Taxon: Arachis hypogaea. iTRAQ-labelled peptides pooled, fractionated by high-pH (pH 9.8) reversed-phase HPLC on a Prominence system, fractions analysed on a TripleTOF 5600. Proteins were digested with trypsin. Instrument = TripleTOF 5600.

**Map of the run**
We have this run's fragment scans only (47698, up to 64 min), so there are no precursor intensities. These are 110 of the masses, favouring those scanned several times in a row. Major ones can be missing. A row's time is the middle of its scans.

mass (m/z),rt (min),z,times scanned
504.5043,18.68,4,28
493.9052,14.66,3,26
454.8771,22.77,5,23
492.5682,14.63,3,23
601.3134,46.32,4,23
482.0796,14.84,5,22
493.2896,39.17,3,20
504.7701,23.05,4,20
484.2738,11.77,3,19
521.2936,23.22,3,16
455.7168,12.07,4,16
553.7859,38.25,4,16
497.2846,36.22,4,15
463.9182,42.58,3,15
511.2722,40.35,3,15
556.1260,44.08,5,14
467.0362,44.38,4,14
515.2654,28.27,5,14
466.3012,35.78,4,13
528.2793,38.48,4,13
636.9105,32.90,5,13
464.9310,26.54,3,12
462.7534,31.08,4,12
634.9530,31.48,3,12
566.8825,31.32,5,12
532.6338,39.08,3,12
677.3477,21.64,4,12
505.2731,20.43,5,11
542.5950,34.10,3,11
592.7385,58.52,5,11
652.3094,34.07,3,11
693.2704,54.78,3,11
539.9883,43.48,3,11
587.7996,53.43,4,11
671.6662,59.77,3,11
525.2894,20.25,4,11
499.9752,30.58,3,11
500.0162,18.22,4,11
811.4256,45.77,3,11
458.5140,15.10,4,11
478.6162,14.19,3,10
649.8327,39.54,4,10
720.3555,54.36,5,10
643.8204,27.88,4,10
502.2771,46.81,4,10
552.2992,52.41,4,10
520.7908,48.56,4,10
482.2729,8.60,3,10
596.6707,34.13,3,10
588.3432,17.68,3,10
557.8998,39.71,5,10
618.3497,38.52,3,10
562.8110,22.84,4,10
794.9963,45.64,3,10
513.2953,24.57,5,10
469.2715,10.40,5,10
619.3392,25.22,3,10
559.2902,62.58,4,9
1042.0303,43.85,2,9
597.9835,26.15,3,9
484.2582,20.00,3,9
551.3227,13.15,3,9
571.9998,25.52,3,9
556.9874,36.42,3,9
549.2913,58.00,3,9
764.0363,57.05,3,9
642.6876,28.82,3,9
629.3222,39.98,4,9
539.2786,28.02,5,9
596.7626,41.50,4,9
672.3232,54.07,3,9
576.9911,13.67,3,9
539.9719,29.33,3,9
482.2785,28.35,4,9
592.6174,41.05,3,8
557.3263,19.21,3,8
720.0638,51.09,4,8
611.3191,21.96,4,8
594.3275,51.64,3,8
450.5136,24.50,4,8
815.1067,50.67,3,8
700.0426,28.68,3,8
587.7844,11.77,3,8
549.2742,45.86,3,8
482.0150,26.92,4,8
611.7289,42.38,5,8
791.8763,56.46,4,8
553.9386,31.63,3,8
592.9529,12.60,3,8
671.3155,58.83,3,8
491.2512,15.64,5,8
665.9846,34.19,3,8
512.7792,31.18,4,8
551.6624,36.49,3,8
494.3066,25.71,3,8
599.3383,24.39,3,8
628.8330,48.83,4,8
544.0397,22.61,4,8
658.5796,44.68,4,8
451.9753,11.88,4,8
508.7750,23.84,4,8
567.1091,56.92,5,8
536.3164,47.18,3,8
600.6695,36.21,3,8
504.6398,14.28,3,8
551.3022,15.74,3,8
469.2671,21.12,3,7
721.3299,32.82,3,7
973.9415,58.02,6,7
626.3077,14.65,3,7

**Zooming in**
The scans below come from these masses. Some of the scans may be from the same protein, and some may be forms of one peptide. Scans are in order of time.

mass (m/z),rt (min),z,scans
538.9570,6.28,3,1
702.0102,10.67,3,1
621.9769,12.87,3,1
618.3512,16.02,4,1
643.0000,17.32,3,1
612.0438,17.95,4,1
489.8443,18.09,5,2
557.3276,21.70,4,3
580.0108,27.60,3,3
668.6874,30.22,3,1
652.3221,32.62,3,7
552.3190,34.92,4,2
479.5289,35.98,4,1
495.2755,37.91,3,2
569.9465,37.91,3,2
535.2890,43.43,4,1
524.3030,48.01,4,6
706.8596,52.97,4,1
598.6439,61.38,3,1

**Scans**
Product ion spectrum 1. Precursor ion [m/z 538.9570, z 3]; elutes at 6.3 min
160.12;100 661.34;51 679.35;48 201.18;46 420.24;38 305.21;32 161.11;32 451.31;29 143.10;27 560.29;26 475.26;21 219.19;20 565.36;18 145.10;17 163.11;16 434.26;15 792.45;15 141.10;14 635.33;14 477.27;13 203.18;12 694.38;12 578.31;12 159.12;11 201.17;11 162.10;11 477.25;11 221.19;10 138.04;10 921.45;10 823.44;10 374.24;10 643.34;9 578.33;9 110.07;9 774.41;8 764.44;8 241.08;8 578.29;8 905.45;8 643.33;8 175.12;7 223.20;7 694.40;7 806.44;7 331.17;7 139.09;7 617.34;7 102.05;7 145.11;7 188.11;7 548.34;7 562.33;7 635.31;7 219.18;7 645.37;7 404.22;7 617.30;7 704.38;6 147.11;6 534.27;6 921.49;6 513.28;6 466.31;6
Peptide candidates:
* [iTRAQ8plex]-DGTTLEENK[iTRAQ8plex] - 99%
Source protein: Ubiquitin receptor RAD23 (Ahy_A09g042019, A0A445BEN5)
Marked peaks:
451.31	y1
565.36	y2
694.40	y3
823.44	y4
420.24	b1
477.25	b2
578.31	b3
679.35	b4
792.45	b5
921.49	b6
548.34	y2-NH3
806.44	y4-NH3
560.29	b3-H2O
661.34	b4-H2O
774.41	b5-H2O
764.44	a5
102.05	E immonium
305.21	intact tag

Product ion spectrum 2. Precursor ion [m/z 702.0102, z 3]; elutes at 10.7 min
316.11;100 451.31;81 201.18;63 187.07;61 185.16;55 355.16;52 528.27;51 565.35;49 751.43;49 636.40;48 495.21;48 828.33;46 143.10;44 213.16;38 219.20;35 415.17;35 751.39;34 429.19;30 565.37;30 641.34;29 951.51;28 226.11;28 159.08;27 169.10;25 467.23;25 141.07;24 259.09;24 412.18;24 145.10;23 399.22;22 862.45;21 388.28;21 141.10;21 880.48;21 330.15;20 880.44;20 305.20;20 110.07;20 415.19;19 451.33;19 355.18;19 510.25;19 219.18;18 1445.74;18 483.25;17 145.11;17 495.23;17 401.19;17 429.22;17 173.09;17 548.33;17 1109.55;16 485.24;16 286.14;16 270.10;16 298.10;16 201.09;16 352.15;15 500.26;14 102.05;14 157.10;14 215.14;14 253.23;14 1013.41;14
Peptide candidates:
* IVGEEIPAGEGTAEDANK[iTRAQ8plex] - 99%
Source protein: Hyaluronan/mRNA-binding protein domain-containing protein (Ahy_A09g045974, A0A445BNJ1)
Marked peaks:
451.31	y1
565.37	y2
636.40	y3
751.43	y4
880.48	y5
951.51	y6
213.16	b2
399.22	b4
528.27	b5
641.34	b6
548.33	y2-NH3
862.45	y5-H2O
1445.74	y12-H2O
510.25	b5-H2O
185.16	a2
286.14	VGE internal
298.10	GEE-H2O internal
316.11	GEE internal
355.16	PAGE internal
412.18	PAGEG internal
429.19	GEEI internal
102.05	E immonium

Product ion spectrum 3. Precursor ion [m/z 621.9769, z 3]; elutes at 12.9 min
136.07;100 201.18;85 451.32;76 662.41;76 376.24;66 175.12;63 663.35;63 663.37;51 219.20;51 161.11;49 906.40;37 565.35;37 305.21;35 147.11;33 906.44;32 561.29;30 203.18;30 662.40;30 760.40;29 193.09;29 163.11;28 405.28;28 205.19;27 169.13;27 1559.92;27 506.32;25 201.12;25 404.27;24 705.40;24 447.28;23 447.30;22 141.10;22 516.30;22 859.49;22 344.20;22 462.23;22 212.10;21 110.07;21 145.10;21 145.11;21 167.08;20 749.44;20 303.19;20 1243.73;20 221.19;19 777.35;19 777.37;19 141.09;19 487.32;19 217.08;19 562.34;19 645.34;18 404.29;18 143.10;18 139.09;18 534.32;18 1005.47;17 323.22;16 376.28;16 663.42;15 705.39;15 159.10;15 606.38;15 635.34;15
Peptide candidates:
* [iTRAQ8plex]-AASEPVVESEVTADR - 99%
Source protein: Ribonuclease (Ahy_B03g063846, A0A444ZY78)
Marked peaks:
175.12	y1
462.23	y4
561.29	y5
777.37	y7
906.40	y8
1005.47	y9
376.24	b1
447.28	b2
534.32	b3
663.35	b4
760.40	b5
859.49	b6
516.30	b3-H2O
645.34	b4-H2O
506.32	a3

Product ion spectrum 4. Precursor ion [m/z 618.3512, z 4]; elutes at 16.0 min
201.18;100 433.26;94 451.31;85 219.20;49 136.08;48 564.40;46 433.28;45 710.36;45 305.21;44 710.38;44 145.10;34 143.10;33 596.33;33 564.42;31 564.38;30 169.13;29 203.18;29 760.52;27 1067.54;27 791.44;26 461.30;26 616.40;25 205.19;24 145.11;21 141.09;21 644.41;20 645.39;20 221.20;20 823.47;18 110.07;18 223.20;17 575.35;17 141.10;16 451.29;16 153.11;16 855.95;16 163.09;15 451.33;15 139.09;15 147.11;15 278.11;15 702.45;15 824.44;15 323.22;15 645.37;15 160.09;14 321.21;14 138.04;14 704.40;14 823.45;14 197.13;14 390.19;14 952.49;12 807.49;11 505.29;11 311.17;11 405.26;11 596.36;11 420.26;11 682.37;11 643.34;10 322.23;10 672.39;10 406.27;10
Peptide candidates:
* [iTRAQ8plex]-QYNIEDPK[iTRAQ8plex]NPVLK[iTRAQ8plex] - 99%
Source protein: Selenium-binding protein (Ahy_B03g068764, A0A445AAR7)
Marked peaks:
451.31	y1
564.40	y2
760.52	y4
702.45	y7^2+
433.28	b1
596.33	b2
710.38	b3
823.47	b4
952.49	b5
1067.54	b6
855.95	b9^2+
405.26	a1
682.37	a3
311.17	NPV internal
645.39	DPK[iTRAQ8plex] internal
136.08	Y immonium
305.21	intact tag

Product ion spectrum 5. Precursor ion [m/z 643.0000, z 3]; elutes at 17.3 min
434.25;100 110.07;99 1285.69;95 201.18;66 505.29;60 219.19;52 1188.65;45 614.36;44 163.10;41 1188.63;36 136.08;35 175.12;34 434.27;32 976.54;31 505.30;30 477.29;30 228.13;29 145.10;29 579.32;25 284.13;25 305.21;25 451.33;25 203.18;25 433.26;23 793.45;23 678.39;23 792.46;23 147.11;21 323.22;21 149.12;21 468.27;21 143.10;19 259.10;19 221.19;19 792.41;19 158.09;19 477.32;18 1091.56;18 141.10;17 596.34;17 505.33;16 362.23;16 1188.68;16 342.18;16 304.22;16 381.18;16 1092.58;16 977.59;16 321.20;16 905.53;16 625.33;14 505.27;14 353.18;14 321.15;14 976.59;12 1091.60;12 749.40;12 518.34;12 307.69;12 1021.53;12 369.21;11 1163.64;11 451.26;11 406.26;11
Peptide candidates:
* [iTRAQ8plex]-EAHPPDAINVQIYR - 99%
Source protein: Rhodanese domain-containing protein (Ahy_A07g034176, A0A445CB69)
Marked peaks:
175.12	y1
451.26	y3
579.32	y4
678.39	y5
792.46	y6
905.53	y7
976.54	y8
1091.60	y9
1188.63	y10
1285.69	y11
434.25	b1
505.29	b2
625.33	b9^2+
158.09	y1-NH3
321.15	y2-NH3
433.26	y3-H2O
406.26	a1
477.29	a2
614.36	a3
228.13	IN internal
342.18	NVQ internal
381.18	PPDA internal
110.07	H immonium
136.08	Y immonium
305.21	intact tag

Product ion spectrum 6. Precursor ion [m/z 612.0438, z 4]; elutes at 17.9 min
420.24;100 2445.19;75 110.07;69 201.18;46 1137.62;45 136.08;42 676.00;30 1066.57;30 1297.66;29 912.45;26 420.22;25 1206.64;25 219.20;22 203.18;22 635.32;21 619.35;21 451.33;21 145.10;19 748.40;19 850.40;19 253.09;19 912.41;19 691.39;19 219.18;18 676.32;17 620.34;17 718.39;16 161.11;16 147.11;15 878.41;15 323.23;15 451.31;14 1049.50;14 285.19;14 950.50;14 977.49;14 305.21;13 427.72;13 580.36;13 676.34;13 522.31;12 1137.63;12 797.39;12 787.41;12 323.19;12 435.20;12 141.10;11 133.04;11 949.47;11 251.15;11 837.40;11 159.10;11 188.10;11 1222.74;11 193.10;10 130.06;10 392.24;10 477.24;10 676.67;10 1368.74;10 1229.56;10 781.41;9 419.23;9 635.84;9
Peptide candidates:
* [iTRAQ8plex]-DYRDVLAC[Carbamidomethyl]VHDGC[Carbamidomethyl]EK[iTRAQ8plex] - 99%
Source protein: Purple acid phosphatase (Ahy_A08g041228, A0A445C231)
Marked peaks:
451.31	y1
580.36	y2
797.39	y4
912.45	y5
1049.50	y6
676.00	y14^3+
420.24	b1
427.72	b4^2+
477.24	b5^2+
1066.57	b6
1137.62	b7
1297.66	b8
787.41	y11-H2O^2+
837.40	b4-NH3
392.24	a1
2445.19	precursor
435.20	YRD internal
110.07	H immonium
133.04	C(cam) immonium
136.08	Y immonium
305.21	intact tag

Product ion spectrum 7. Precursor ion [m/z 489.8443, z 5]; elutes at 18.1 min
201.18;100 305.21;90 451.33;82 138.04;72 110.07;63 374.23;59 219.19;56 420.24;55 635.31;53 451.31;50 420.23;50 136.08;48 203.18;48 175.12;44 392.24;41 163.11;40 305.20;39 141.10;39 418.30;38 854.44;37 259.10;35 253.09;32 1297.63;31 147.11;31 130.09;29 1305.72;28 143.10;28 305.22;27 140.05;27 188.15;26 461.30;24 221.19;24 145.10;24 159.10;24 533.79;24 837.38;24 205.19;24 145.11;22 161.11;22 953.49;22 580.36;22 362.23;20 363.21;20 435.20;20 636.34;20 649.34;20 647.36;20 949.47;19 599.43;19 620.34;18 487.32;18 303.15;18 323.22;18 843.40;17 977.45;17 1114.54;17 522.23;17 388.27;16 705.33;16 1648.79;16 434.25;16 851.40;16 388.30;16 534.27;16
Peptide candidates:
* [iTRAQ8plex]-DYRDVLAC[Carbamidomethyl]VHDGC[Carbamidomethyl]EK[iTRAQ8plex] - 99%
Source protein: Purple acid phosphatase (Ahy_A08g041228, A0A445C231)
Marked peaks:
451.33	y1
580.36	y2
420.24	b1
854.44	b4
953.49	b5
533.79	b6^2+
1297.63	b8
649.34	b8^2+
1648.79	b11
837.38	b4-NH3
392.24	a1
435.20	YRD internal
534.27	YRDV internal
110.07	H immonium
136.08	Y immonium
305.21	intact tag

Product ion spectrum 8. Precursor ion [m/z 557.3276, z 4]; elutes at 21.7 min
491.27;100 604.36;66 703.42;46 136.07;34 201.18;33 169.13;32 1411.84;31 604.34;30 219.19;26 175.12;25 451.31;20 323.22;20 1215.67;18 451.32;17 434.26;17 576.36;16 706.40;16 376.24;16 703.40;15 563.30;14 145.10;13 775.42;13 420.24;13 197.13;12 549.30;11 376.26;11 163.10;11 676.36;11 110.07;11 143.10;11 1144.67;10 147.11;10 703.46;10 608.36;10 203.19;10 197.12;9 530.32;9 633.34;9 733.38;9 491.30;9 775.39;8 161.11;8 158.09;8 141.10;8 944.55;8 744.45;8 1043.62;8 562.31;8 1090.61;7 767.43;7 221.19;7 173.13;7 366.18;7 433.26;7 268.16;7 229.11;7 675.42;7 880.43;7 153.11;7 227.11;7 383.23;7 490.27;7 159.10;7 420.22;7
Peptide candidates: unassigned

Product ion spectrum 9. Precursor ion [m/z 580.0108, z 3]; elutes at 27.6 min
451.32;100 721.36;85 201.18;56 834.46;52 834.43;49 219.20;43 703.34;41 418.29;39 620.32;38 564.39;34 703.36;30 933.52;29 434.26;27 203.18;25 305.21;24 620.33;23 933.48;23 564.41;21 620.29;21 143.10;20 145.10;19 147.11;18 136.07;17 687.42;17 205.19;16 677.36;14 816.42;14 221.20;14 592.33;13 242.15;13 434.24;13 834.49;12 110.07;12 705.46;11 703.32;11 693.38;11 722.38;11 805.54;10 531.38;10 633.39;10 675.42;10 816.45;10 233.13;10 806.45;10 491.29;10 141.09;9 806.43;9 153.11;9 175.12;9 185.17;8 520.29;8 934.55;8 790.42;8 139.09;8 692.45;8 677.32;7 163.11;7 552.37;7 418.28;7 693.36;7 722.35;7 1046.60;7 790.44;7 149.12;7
Peptide candidates:
* [iTRAQ8plex]-EGETIVLQLK[iTRAQ8plex] - 99%
Source protein: NECAP PHear domain-containing protein (Ahy_B02g057804, A0A445ACZ6)
Marked peaks:
451.32	y1
564.41	y2
692.45	y3
805.54	y4
434.26	b1
491.29	b2
620.32	b3
721.36	b4
834.46	b5
933.52	b6
1046.60	b7
675.42	y3-NH3
703.36	b4-H2O
816.45	b5-H2O
592.33	a3
806.45	a5
305.21	intact tag
722.35	b4 isotope

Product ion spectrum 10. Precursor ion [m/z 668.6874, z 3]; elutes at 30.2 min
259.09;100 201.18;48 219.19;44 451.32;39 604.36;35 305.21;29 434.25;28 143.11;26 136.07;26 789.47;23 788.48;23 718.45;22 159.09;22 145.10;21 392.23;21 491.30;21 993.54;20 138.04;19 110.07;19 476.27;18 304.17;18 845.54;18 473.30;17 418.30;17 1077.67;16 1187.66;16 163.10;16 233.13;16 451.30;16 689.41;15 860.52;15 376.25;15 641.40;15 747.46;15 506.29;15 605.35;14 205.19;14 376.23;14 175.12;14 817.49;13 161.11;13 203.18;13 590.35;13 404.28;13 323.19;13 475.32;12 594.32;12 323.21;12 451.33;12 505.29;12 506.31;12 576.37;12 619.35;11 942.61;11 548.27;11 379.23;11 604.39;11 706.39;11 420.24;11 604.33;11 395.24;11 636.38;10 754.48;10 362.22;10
Peptide candidates:
* [iTRAQ8plex]-SVPTQPPSLSPSFLSR - 90%
Source protein: MBD domain-containing protein (Ahy_B05g078970, A0A444Z8P1)
Marked peaks:
175.12	y1
706.39	y6
993.54	y9
1187.66	y11
594.32	y11^2+
392.23	b1
491.30	b2
689.41	b4
817.49	b5
505.29	y4-NH3
473.30	b2-H2O
789.47	a5
305.21	intact tag

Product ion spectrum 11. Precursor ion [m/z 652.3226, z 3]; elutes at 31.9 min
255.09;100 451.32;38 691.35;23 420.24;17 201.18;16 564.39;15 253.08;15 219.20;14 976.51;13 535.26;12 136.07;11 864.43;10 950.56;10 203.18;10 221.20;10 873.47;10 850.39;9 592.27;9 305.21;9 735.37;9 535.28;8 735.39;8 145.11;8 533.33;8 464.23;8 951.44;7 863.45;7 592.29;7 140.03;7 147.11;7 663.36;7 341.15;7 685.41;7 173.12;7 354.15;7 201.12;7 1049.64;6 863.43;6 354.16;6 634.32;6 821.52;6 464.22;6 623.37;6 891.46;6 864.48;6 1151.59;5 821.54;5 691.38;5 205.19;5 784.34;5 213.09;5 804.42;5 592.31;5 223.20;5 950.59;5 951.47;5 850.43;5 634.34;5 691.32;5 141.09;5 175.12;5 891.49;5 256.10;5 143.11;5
Peptide candidates:
* [iTRAQ8plex]-DN[Deamidated]GVISITDTGIGMTR - 99%
Source protein: Uncharacterized protein (Ahy_B07g088881, A0A444YFP3)
Marked peaks:
175.12	y1
464.23	y4
634.34	y6
735.39	y7
850.39	y8
951.44	y9
1151.59	y11
420.24	b1
535.26	b2
592.29	b3
691.35	b4
804.42	b5
891.49	b6
873.47	b6-H2O
663.36	a4
305.21	intact tag

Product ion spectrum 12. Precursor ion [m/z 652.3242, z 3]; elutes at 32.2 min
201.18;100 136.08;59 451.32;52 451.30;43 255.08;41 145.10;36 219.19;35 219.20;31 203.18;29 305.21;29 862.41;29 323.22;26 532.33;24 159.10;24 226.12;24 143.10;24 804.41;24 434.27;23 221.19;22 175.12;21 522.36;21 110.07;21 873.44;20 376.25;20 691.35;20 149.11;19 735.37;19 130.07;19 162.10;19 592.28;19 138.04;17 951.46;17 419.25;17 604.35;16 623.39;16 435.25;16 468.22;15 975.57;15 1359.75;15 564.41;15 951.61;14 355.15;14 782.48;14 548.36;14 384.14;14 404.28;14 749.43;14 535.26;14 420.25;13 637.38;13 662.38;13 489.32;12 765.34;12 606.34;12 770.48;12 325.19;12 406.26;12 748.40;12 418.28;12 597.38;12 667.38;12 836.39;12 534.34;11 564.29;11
The same precursor as scan 11 and at about the same time. The peaks in common include scan 11's b2, b4, b5, y1, y7 and y9.
Peptide candidates:
* [iTRAQ8plex]-DN[Deamidated]GVISITDTGIGMTR - 90%
Source protein: Uncharacterized protein (Ahy_B07g088881, A0A444YFP3)
Marked peaks:
175.12	y1
735.37	y7
951.46	y9
420.25	b1
535.26	b2
592.28	b3
691.35	b4
804.41	b5
130.07	y2-NH3^2+
873.44	b6-H2O
564.29	a3
305.21	intact tag

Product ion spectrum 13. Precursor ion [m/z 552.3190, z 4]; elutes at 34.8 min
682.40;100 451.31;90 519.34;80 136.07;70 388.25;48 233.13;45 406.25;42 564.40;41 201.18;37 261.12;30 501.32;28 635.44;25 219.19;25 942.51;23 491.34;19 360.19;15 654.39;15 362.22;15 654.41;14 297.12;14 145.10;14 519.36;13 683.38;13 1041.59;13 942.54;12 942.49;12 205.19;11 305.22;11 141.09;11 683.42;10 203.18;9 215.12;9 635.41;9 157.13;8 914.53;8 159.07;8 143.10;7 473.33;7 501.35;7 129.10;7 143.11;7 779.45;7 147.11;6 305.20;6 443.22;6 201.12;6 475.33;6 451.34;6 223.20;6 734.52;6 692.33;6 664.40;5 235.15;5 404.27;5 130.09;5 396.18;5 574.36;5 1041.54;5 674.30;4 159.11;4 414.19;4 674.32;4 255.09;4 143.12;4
Peptide candidates:
* [iTRAQ8plex]-TLYPYVTGSSVVALK[iTRAQ8plex] - 99%
Source protein: Proteasome subunit beta (Ahy_A06g027479, A0A445CNU0)
Marked peaks:
451.31	y1
564.40	y2
635.44	y3
406.25	b1
519.34	b2
682.40	b3
779.45	b4
942.51	b5
1041.59	b6
501.32	b2-H2O
664.40	b3-H2O
491.34	a2
654.41	a3
914.53	a5
159.07	TG internal
201.12	VT internal
233.13	YP-CO internal
261.12	YP internal
360.19	PYV internal
136.07	Y immonium

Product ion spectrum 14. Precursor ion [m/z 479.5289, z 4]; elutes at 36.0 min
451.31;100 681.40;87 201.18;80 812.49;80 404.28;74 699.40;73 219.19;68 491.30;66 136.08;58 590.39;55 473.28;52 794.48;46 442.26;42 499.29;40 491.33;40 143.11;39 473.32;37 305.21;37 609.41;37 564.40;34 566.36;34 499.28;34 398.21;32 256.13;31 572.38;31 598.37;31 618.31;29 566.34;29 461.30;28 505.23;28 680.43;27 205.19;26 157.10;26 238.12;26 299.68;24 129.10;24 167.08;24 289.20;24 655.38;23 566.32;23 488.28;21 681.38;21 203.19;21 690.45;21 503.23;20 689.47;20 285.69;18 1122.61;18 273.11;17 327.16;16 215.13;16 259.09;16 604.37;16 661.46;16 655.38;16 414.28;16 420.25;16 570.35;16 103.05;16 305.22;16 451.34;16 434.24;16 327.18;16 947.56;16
Peptide candidates:
* [iTRAQ8plex]-HGVTLYFLIDK[iTRAQ8plex] isolated at M+1 - 99%
Source protein: SEC1 family transport protein SLY1 (Ahy_B03g062164, A0A444ZT86)
Marked peaks:
451.31	y1
566.34	y2
442.26	b1
499.29	b2
598.37	b3
299.68	b3^2+
699.40	b4
812.49	b5
488.28	b6^2+
1122.61	b7
461.30	y5-H2O^2+
681.40	b4-H2O
794.48	b5-H2O
414.28	a1
570.35	a3
136.08	Y immonium
305.21	intact tag

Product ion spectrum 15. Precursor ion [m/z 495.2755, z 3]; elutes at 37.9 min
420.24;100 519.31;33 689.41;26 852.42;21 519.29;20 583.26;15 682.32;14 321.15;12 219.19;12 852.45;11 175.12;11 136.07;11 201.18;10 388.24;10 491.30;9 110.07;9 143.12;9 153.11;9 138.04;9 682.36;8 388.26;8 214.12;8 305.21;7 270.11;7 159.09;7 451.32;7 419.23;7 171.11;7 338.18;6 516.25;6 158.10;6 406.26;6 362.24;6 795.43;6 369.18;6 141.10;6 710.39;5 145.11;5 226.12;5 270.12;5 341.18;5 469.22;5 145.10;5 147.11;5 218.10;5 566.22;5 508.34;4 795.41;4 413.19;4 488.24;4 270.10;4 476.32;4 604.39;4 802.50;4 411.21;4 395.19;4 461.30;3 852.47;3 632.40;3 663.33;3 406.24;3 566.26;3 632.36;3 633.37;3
Peptide candidates:
* [iTRAQ8plex]-DVIGLVNMYR - 99%
Source protein: Alpha-galactosidase (Ahy_B10g101837, A0A444X0K5)
Marked peaks:
175.12	y1
338.18	y2
469.22	y3
583.26	y4
682.32	y5
795.43	y6
852.45	y7
420.24	b1
519.31	b2
632.40	b3
689.41	b4
802.50	b5
158.10	y1-NH3
321.15	y2-NH3
566.22	y4-NH3
491.30	a2
604.39	a3
143.12	IG-CO internal
171.11	IG internal
214.12	VN internal
136.07	Y immonium
305.21	intact tag

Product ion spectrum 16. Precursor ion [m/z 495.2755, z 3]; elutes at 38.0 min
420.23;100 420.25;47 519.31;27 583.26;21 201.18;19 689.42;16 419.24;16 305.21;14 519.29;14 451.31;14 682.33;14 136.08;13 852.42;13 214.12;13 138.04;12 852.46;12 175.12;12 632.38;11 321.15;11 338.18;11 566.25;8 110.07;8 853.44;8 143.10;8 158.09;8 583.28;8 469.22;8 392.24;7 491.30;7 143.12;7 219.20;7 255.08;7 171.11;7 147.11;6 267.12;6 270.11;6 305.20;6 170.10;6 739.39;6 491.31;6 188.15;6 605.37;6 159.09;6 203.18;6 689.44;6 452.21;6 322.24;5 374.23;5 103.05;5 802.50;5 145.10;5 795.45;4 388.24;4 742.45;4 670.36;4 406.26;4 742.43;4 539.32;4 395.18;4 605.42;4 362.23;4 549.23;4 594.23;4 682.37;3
The same precursor as scan 15 and at about the same time. Recurring here: scan 15's b4, b5, y1, y2, y3, y4, y5 and y6.
Peptide candidates:
* [iTRAQ8plex]-DVIGLVNMYR - 99%
Source protein: Alpha-galactosidase (Ahy_B10g101837, A0A444X0K5)
Marked peaks:
175.12	y1
338.18	y2
469.22	y3
583.26	y4
682.33	y5
795.45	y6
852.42	y7
420.23	b1
519.31	b2
632.38	b3
689.42	b4
802.50	b5
158.09	y1-NH3
321.15	y2-NH3
452.21	y3-NH3
566.25	y4-NH3
392.24	a1
491.31	a2
143.12	IG-CO internal
171.11	IG internal
214.12	VN internal
136.08	Y immonium

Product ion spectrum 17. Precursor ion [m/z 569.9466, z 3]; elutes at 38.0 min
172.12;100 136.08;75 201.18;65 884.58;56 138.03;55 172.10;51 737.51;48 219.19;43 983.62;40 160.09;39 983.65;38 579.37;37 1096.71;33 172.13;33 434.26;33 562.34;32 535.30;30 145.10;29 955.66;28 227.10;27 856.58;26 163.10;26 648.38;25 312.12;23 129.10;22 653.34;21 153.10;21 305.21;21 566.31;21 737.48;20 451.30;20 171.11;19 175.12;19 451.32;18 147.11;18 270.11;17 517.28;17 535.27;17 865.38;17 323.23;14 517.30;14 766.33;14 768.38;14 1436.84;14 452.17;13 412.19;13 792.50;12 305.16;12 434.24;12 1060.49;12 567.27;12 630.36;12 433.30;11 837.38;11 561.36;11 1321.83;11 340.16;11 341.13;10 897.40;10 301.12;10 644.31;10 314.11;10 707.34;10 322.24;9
Peptide candidates:
* [iTRAQ8plex]-ETLYEDSMLFR - 99%
Source protein: UBX domain-containing protein (Ahy_B01g051441, A0A445ALV1)
Marked peaks:
175.12	y1
566.31	y4
653.34	y5
768.38	y6
897.40	y7
1060.49	y8
434.26	b1
535.30	b2
648.38	b3
305.16	y2-NH3
517.30	b2-H2O
630.36	b3-H2O
136.08	Y immonium
305.21	intact tag

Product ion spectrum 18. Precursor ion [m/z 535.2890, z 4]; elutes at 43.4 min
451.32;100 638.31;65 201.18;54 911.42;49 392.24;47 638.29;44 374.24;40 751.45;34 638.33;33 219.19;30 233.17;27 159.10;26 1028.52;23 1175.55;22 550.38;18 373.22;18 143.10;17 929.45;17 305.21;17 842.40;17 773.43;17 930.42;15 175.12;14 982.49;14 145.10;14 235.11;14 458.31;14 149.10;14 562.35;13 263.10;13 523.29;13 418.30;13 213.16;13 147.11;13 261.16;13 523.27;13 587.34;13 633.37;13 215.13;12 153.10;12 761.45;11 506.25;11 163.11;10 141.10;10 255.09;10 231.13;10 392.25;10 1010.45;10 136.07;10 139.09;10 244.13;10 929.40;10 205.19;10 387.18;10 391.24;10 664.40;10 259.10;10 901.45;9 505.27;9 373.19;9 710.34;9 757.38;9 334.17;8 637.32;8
Peptide candidates:
* [iTRAQ8plex]-SMDFGSVFLVSNVK[iTRAQ8plex] - 99%
Source protein: Ribonuclease (Ahy_B03g063846, A0A444ZY78)
Marked peaks:
451.32	y1
550.38	y2
664.40	y3
751.45	y4
392.24	b1
523.29	b2
638.31	b3
842.40	b5
929.45	b6
1028.52	b7
1175.55	b8
505.27	b2-H2O
911.42	b6-H2O
1010.45	b7-H2O
244.13	GSV internal
334.17	SVF internal
305.21	intact tag

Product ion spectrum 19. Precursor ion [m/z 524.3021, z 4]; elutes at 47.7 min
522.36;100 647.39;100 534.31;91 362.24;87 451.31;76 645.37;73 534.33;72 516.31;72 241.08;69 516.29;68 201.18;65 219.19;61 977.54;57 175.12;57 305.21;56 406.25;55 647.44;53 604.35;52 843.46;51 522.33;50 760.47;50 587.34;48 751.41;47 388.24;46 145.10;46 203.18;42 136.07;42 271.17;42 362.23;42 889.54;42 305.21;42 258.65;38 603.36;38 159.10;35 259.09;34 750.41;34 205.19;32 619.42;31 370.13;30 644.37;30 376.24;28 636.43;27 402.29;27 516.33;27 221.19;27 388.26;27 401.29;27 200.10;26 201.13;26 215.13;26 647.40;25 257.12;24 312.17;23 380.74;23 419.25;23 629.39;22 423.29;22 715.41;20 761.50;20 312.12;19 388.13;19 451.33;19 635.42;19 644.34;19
Peptide candidates:
* [iTRAQ8plex]-TQLLEEEAQLLAK[iTRAQ8plex] - 99%
Source protein: ABC transporter domain-containing protein (Ahy_A09g046760, A0A445BQQ8)
Marked peaks:
451.31	y1
522.36	y2
635.42	y3
603.36	y8^2+
406.25	b1
534.33	b2
647.40	b3
760.47	b4
889.54	b5
715.41	y10-H2O^2+
516.31	b2-H2O
629.39	b3-H2O
619.42	a3
370.13	EEE-H2O internal
388.13	EEE internal
305.21	intact tag
Probably mixed in: [iTRAQ8plex]-GPGAGAQVTAGGIFSDILR (4+, m/z 523.53): y1 175.12, b4 587.34, b5 644.37, y6 750.41, b7 843.46, y9 977.54

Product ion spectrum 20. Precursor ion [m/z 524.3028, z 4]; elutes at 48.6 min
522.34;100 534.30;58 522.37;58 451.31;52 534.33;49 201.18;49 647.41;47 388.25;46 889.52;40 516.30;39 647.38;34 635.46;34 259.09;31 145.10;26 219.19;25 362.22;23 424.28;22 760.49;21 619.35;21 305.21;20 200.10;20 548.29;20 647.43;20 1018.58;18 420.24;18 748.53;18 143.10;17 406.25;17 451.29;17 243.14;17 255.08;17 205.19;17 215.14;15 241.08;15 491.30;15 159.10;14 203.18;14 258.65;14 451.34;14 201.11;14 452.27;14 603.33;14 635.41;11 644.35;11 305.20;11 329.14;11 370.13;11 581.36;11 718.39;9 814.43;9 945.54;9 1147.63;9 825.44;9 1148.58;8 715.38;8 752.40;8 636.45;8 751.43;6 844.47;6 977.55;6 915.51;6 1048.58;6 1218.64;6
Same precursor as scan 19. Recurring here: scan 19's b1, b2, b3, b4, b5, y1 and y2.
Peptide candidates:
* [iTRAQ8plex]-TQLLEEEAQLLAK[iTRAQ8plex] - 99%
Source protein: ABC transporter domain-containing protein (Ahy_A09g046760, A0A445BQQ8)
Marked peaks:
451.31	y1
522.37	y2
635.46	y3
748.53	y4
603.33	y8^2+
406.25	b1
534.33	b2
647.41	b3
760.49	b4
889.52	b5
1018.58	b6
1147.63	b7
1218.64	b8
516.30	b2-H2O
329.14	EAQ internal

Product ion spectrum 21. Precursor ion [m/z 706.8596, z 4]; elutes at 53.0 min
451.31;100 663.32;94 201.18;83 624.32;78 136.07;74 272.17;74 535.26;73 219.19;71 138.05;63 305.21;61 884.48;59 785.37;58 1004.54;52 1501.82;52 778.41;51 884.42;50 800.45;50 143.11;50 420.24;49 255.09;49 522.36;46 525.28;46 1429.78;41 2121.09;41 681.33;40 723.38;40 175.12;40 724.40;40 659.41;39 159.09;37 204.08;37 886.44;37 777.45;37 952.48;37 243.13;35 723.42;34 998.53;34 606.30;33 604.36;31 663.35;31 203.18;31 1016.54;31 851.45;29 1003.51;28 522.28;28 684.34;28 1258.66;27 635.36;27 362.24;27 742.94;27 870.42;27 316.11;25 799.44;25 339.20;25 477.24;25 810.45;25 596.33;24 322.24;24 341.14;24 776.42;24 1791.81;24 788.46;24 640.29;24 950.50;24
Peptide candidates:
* [iTRAQ8plex]-DGFVM[Oxidation]GEGAGVLLLEDLEHAK[iTRAQ8plex] - 99%
Source protein: beta-ketoacyl-[acyl-carrier-protein] synthase I (Ahy_A01g001737, A0A445EPL9)
Marked peaks:
451.31	y1
522.36	y2
659.41	y3
788.46	y4
1016.54	y6
1258.66	y8
742.94	y10^2+
420.24	b1
477.24	b2
624.32	b3
723.42	b4
870.42	b5
884.48	y5-NH3
998.53	y6-H2O
606.30	b3-H2O
596.33	a3
305.21	intact tag

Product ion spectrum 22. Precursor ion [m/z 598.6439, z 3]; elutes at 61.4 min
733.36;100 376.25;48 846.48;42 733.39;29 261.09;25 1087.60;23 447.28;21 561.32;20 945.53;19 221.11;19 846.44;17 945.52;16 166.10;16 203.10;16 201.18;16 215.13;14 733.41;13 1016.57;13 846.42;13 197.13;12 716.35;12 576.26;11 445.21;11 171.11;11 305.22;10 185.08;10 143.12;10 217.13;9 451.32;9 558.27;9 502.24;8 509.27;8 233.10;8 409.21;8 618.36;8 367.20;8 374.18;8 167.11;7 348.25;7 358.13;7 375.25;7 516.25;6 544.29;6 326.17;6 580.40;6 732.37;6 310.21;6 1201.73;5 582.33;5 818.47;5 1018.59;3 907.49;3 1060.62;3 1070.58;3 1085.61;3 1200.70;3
Peptide candidates:
* [iTRAQ8plex]-AANGDIVAAIMELTT - 99%
Source protein: NAC-A/B domain-containing protein (Ahy_A06g028770, A0A444YQD3)
Marked peaks:
221.11	y2
376.25	b1
447.28	b2
561.32	b3
618.36	b4
733.39	b5
846.44	b6
945.53	b7
1016.57	b8
1087.60	b9
1200.70	b10
203.10	y2-H2O
576.26	y5-H2O
544.29	b3-NH3
716.35	b5-NH3
1070.58	b9-NH3
348.25	a1
818.47	a6
358.13	ANGD internal
445.21	AIME internal
305.22	intact tag

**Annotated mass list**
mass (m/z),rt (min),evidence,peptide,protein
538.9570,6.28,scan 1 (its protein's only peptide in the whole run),[iTRAQ8plex]-DGTTLEENK[iTRAQ8plex],Ubiquitin receptor RAD23 (A0A445BEN5) (rests on one peptide)
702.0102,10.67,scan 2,IVGEEIPAGEGTAEDANK[iTRAQ8plex],Hyaluronan/mRNA-binding protein domain-containing protein (A0A445BNJ1)
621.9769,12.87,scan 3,[iTRAQ8plex]-AASEPVVESEVTADR,Ribonuclease (A0A444ZY78)
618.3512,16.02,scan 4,[iTRAQ8plex]-QYNIEDPK[iTRAQ8plex]NPVLK[iTRAQ8plex],Selenium-binding protein (A0A445AAR7)
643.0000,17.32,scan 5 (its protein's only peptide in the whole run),[iTRAQ8plex]-EAHPPDAINVQIYR,Rhodanese domain-containing protein (A0A445CB69) (rests on one peptide)
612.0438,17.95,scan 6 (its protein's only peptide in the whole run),[iTRAQ8plex]-DYRDVLAC[Carbamidomethyl]VHDGC[Carbamidomethyl]EK[iTRAQ8plex],Purple acid phosphatase (A0A445C231) (rests on one peptide)
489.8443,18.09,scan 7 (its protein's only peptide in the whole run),[iTRAQ8plex]-DYRDVLAC[Carbamidomethyl]VHDGC[Carbamidomethyl]EK[iTRAQ8plex],Purple acid phosphatase (A0A445C231) (rests on one peptide)
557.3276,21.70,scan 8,no label,-
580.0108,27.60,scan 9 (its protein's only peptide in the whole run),[iTRAQ8plex]-EGETIVLQLK[iTRAQ8plex],NECAP PHear domain-containing protein (A0A445ACZ6) (rests on one peptide)
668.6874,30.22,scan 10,[iTRAQ8plex]-SVPTQPPSLSPSFLSR,MBD domain-containing protein (A0A444Z8P1)
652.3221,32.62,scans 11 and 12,[iTRAQ8plex]-DN[Deamidated]GVISITDTGIGMTR,Uncharacterized protein (A0A444YFP3)
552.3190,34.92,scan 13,[iTRAQ8plex]-TLYPYVTGSSVVALK[iTRAQ8plex],Proteasome subunit beta (A0A445CNU0)
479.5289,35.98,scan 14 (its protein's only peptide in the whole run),[iTRAQ8plex]-HGVTLYFLIDK[iTRAQ8plex] isolated at M+1,SEC1 family transport protein SLY1 (A0A444ZT86) (rests on one peptide)
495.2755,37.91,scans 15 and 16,[iTRAQ8plex]-DVIGLVNMYR,Alpha-galactosidase (A0A444X0K5)
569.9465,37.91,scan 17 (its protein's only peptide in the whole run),[iTRAQ8plex]-ETLYEDSMLFR,UBX domain-containing protein (A0A445ALV1) (rests on one peptide)
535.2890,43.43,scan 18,[iTRAQ8plex]-SMDFGSVFLVSNVK[iTRAQ8plex],Ribonuclease (A0A444ZY78)
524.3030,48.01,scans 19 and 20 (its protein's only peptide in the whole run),[iTRAQ8plex]-TQLLEEEAQLLAK[iTRAQ8plex],ABC transporter domain-containing protein (A0A445BQQ8) (rests on one peptide)
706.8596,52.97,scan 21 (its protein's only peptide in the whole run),[iTRAQ8plex]-DGFVM[Oxidation]GEGAGVLLLEDLEHAK[iTRAQ8plex],beta-ketoacyl-[acyl-carrier-protein] synthase I (A0A445EPL9) (rests on one peptide)
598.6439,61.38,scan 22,[iTRAQ8plex]-AANGDIVAAIMELTT,NAC-A/B domain-containing protein (A0A444YQD3)

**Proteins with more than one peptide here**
- Scans 3 and 18: 2 peptides of Ribonuclease (Ahy_B03g063846, A0A444ZY78). These scans cover residues 225-239 and 476-489 of its 983 residues.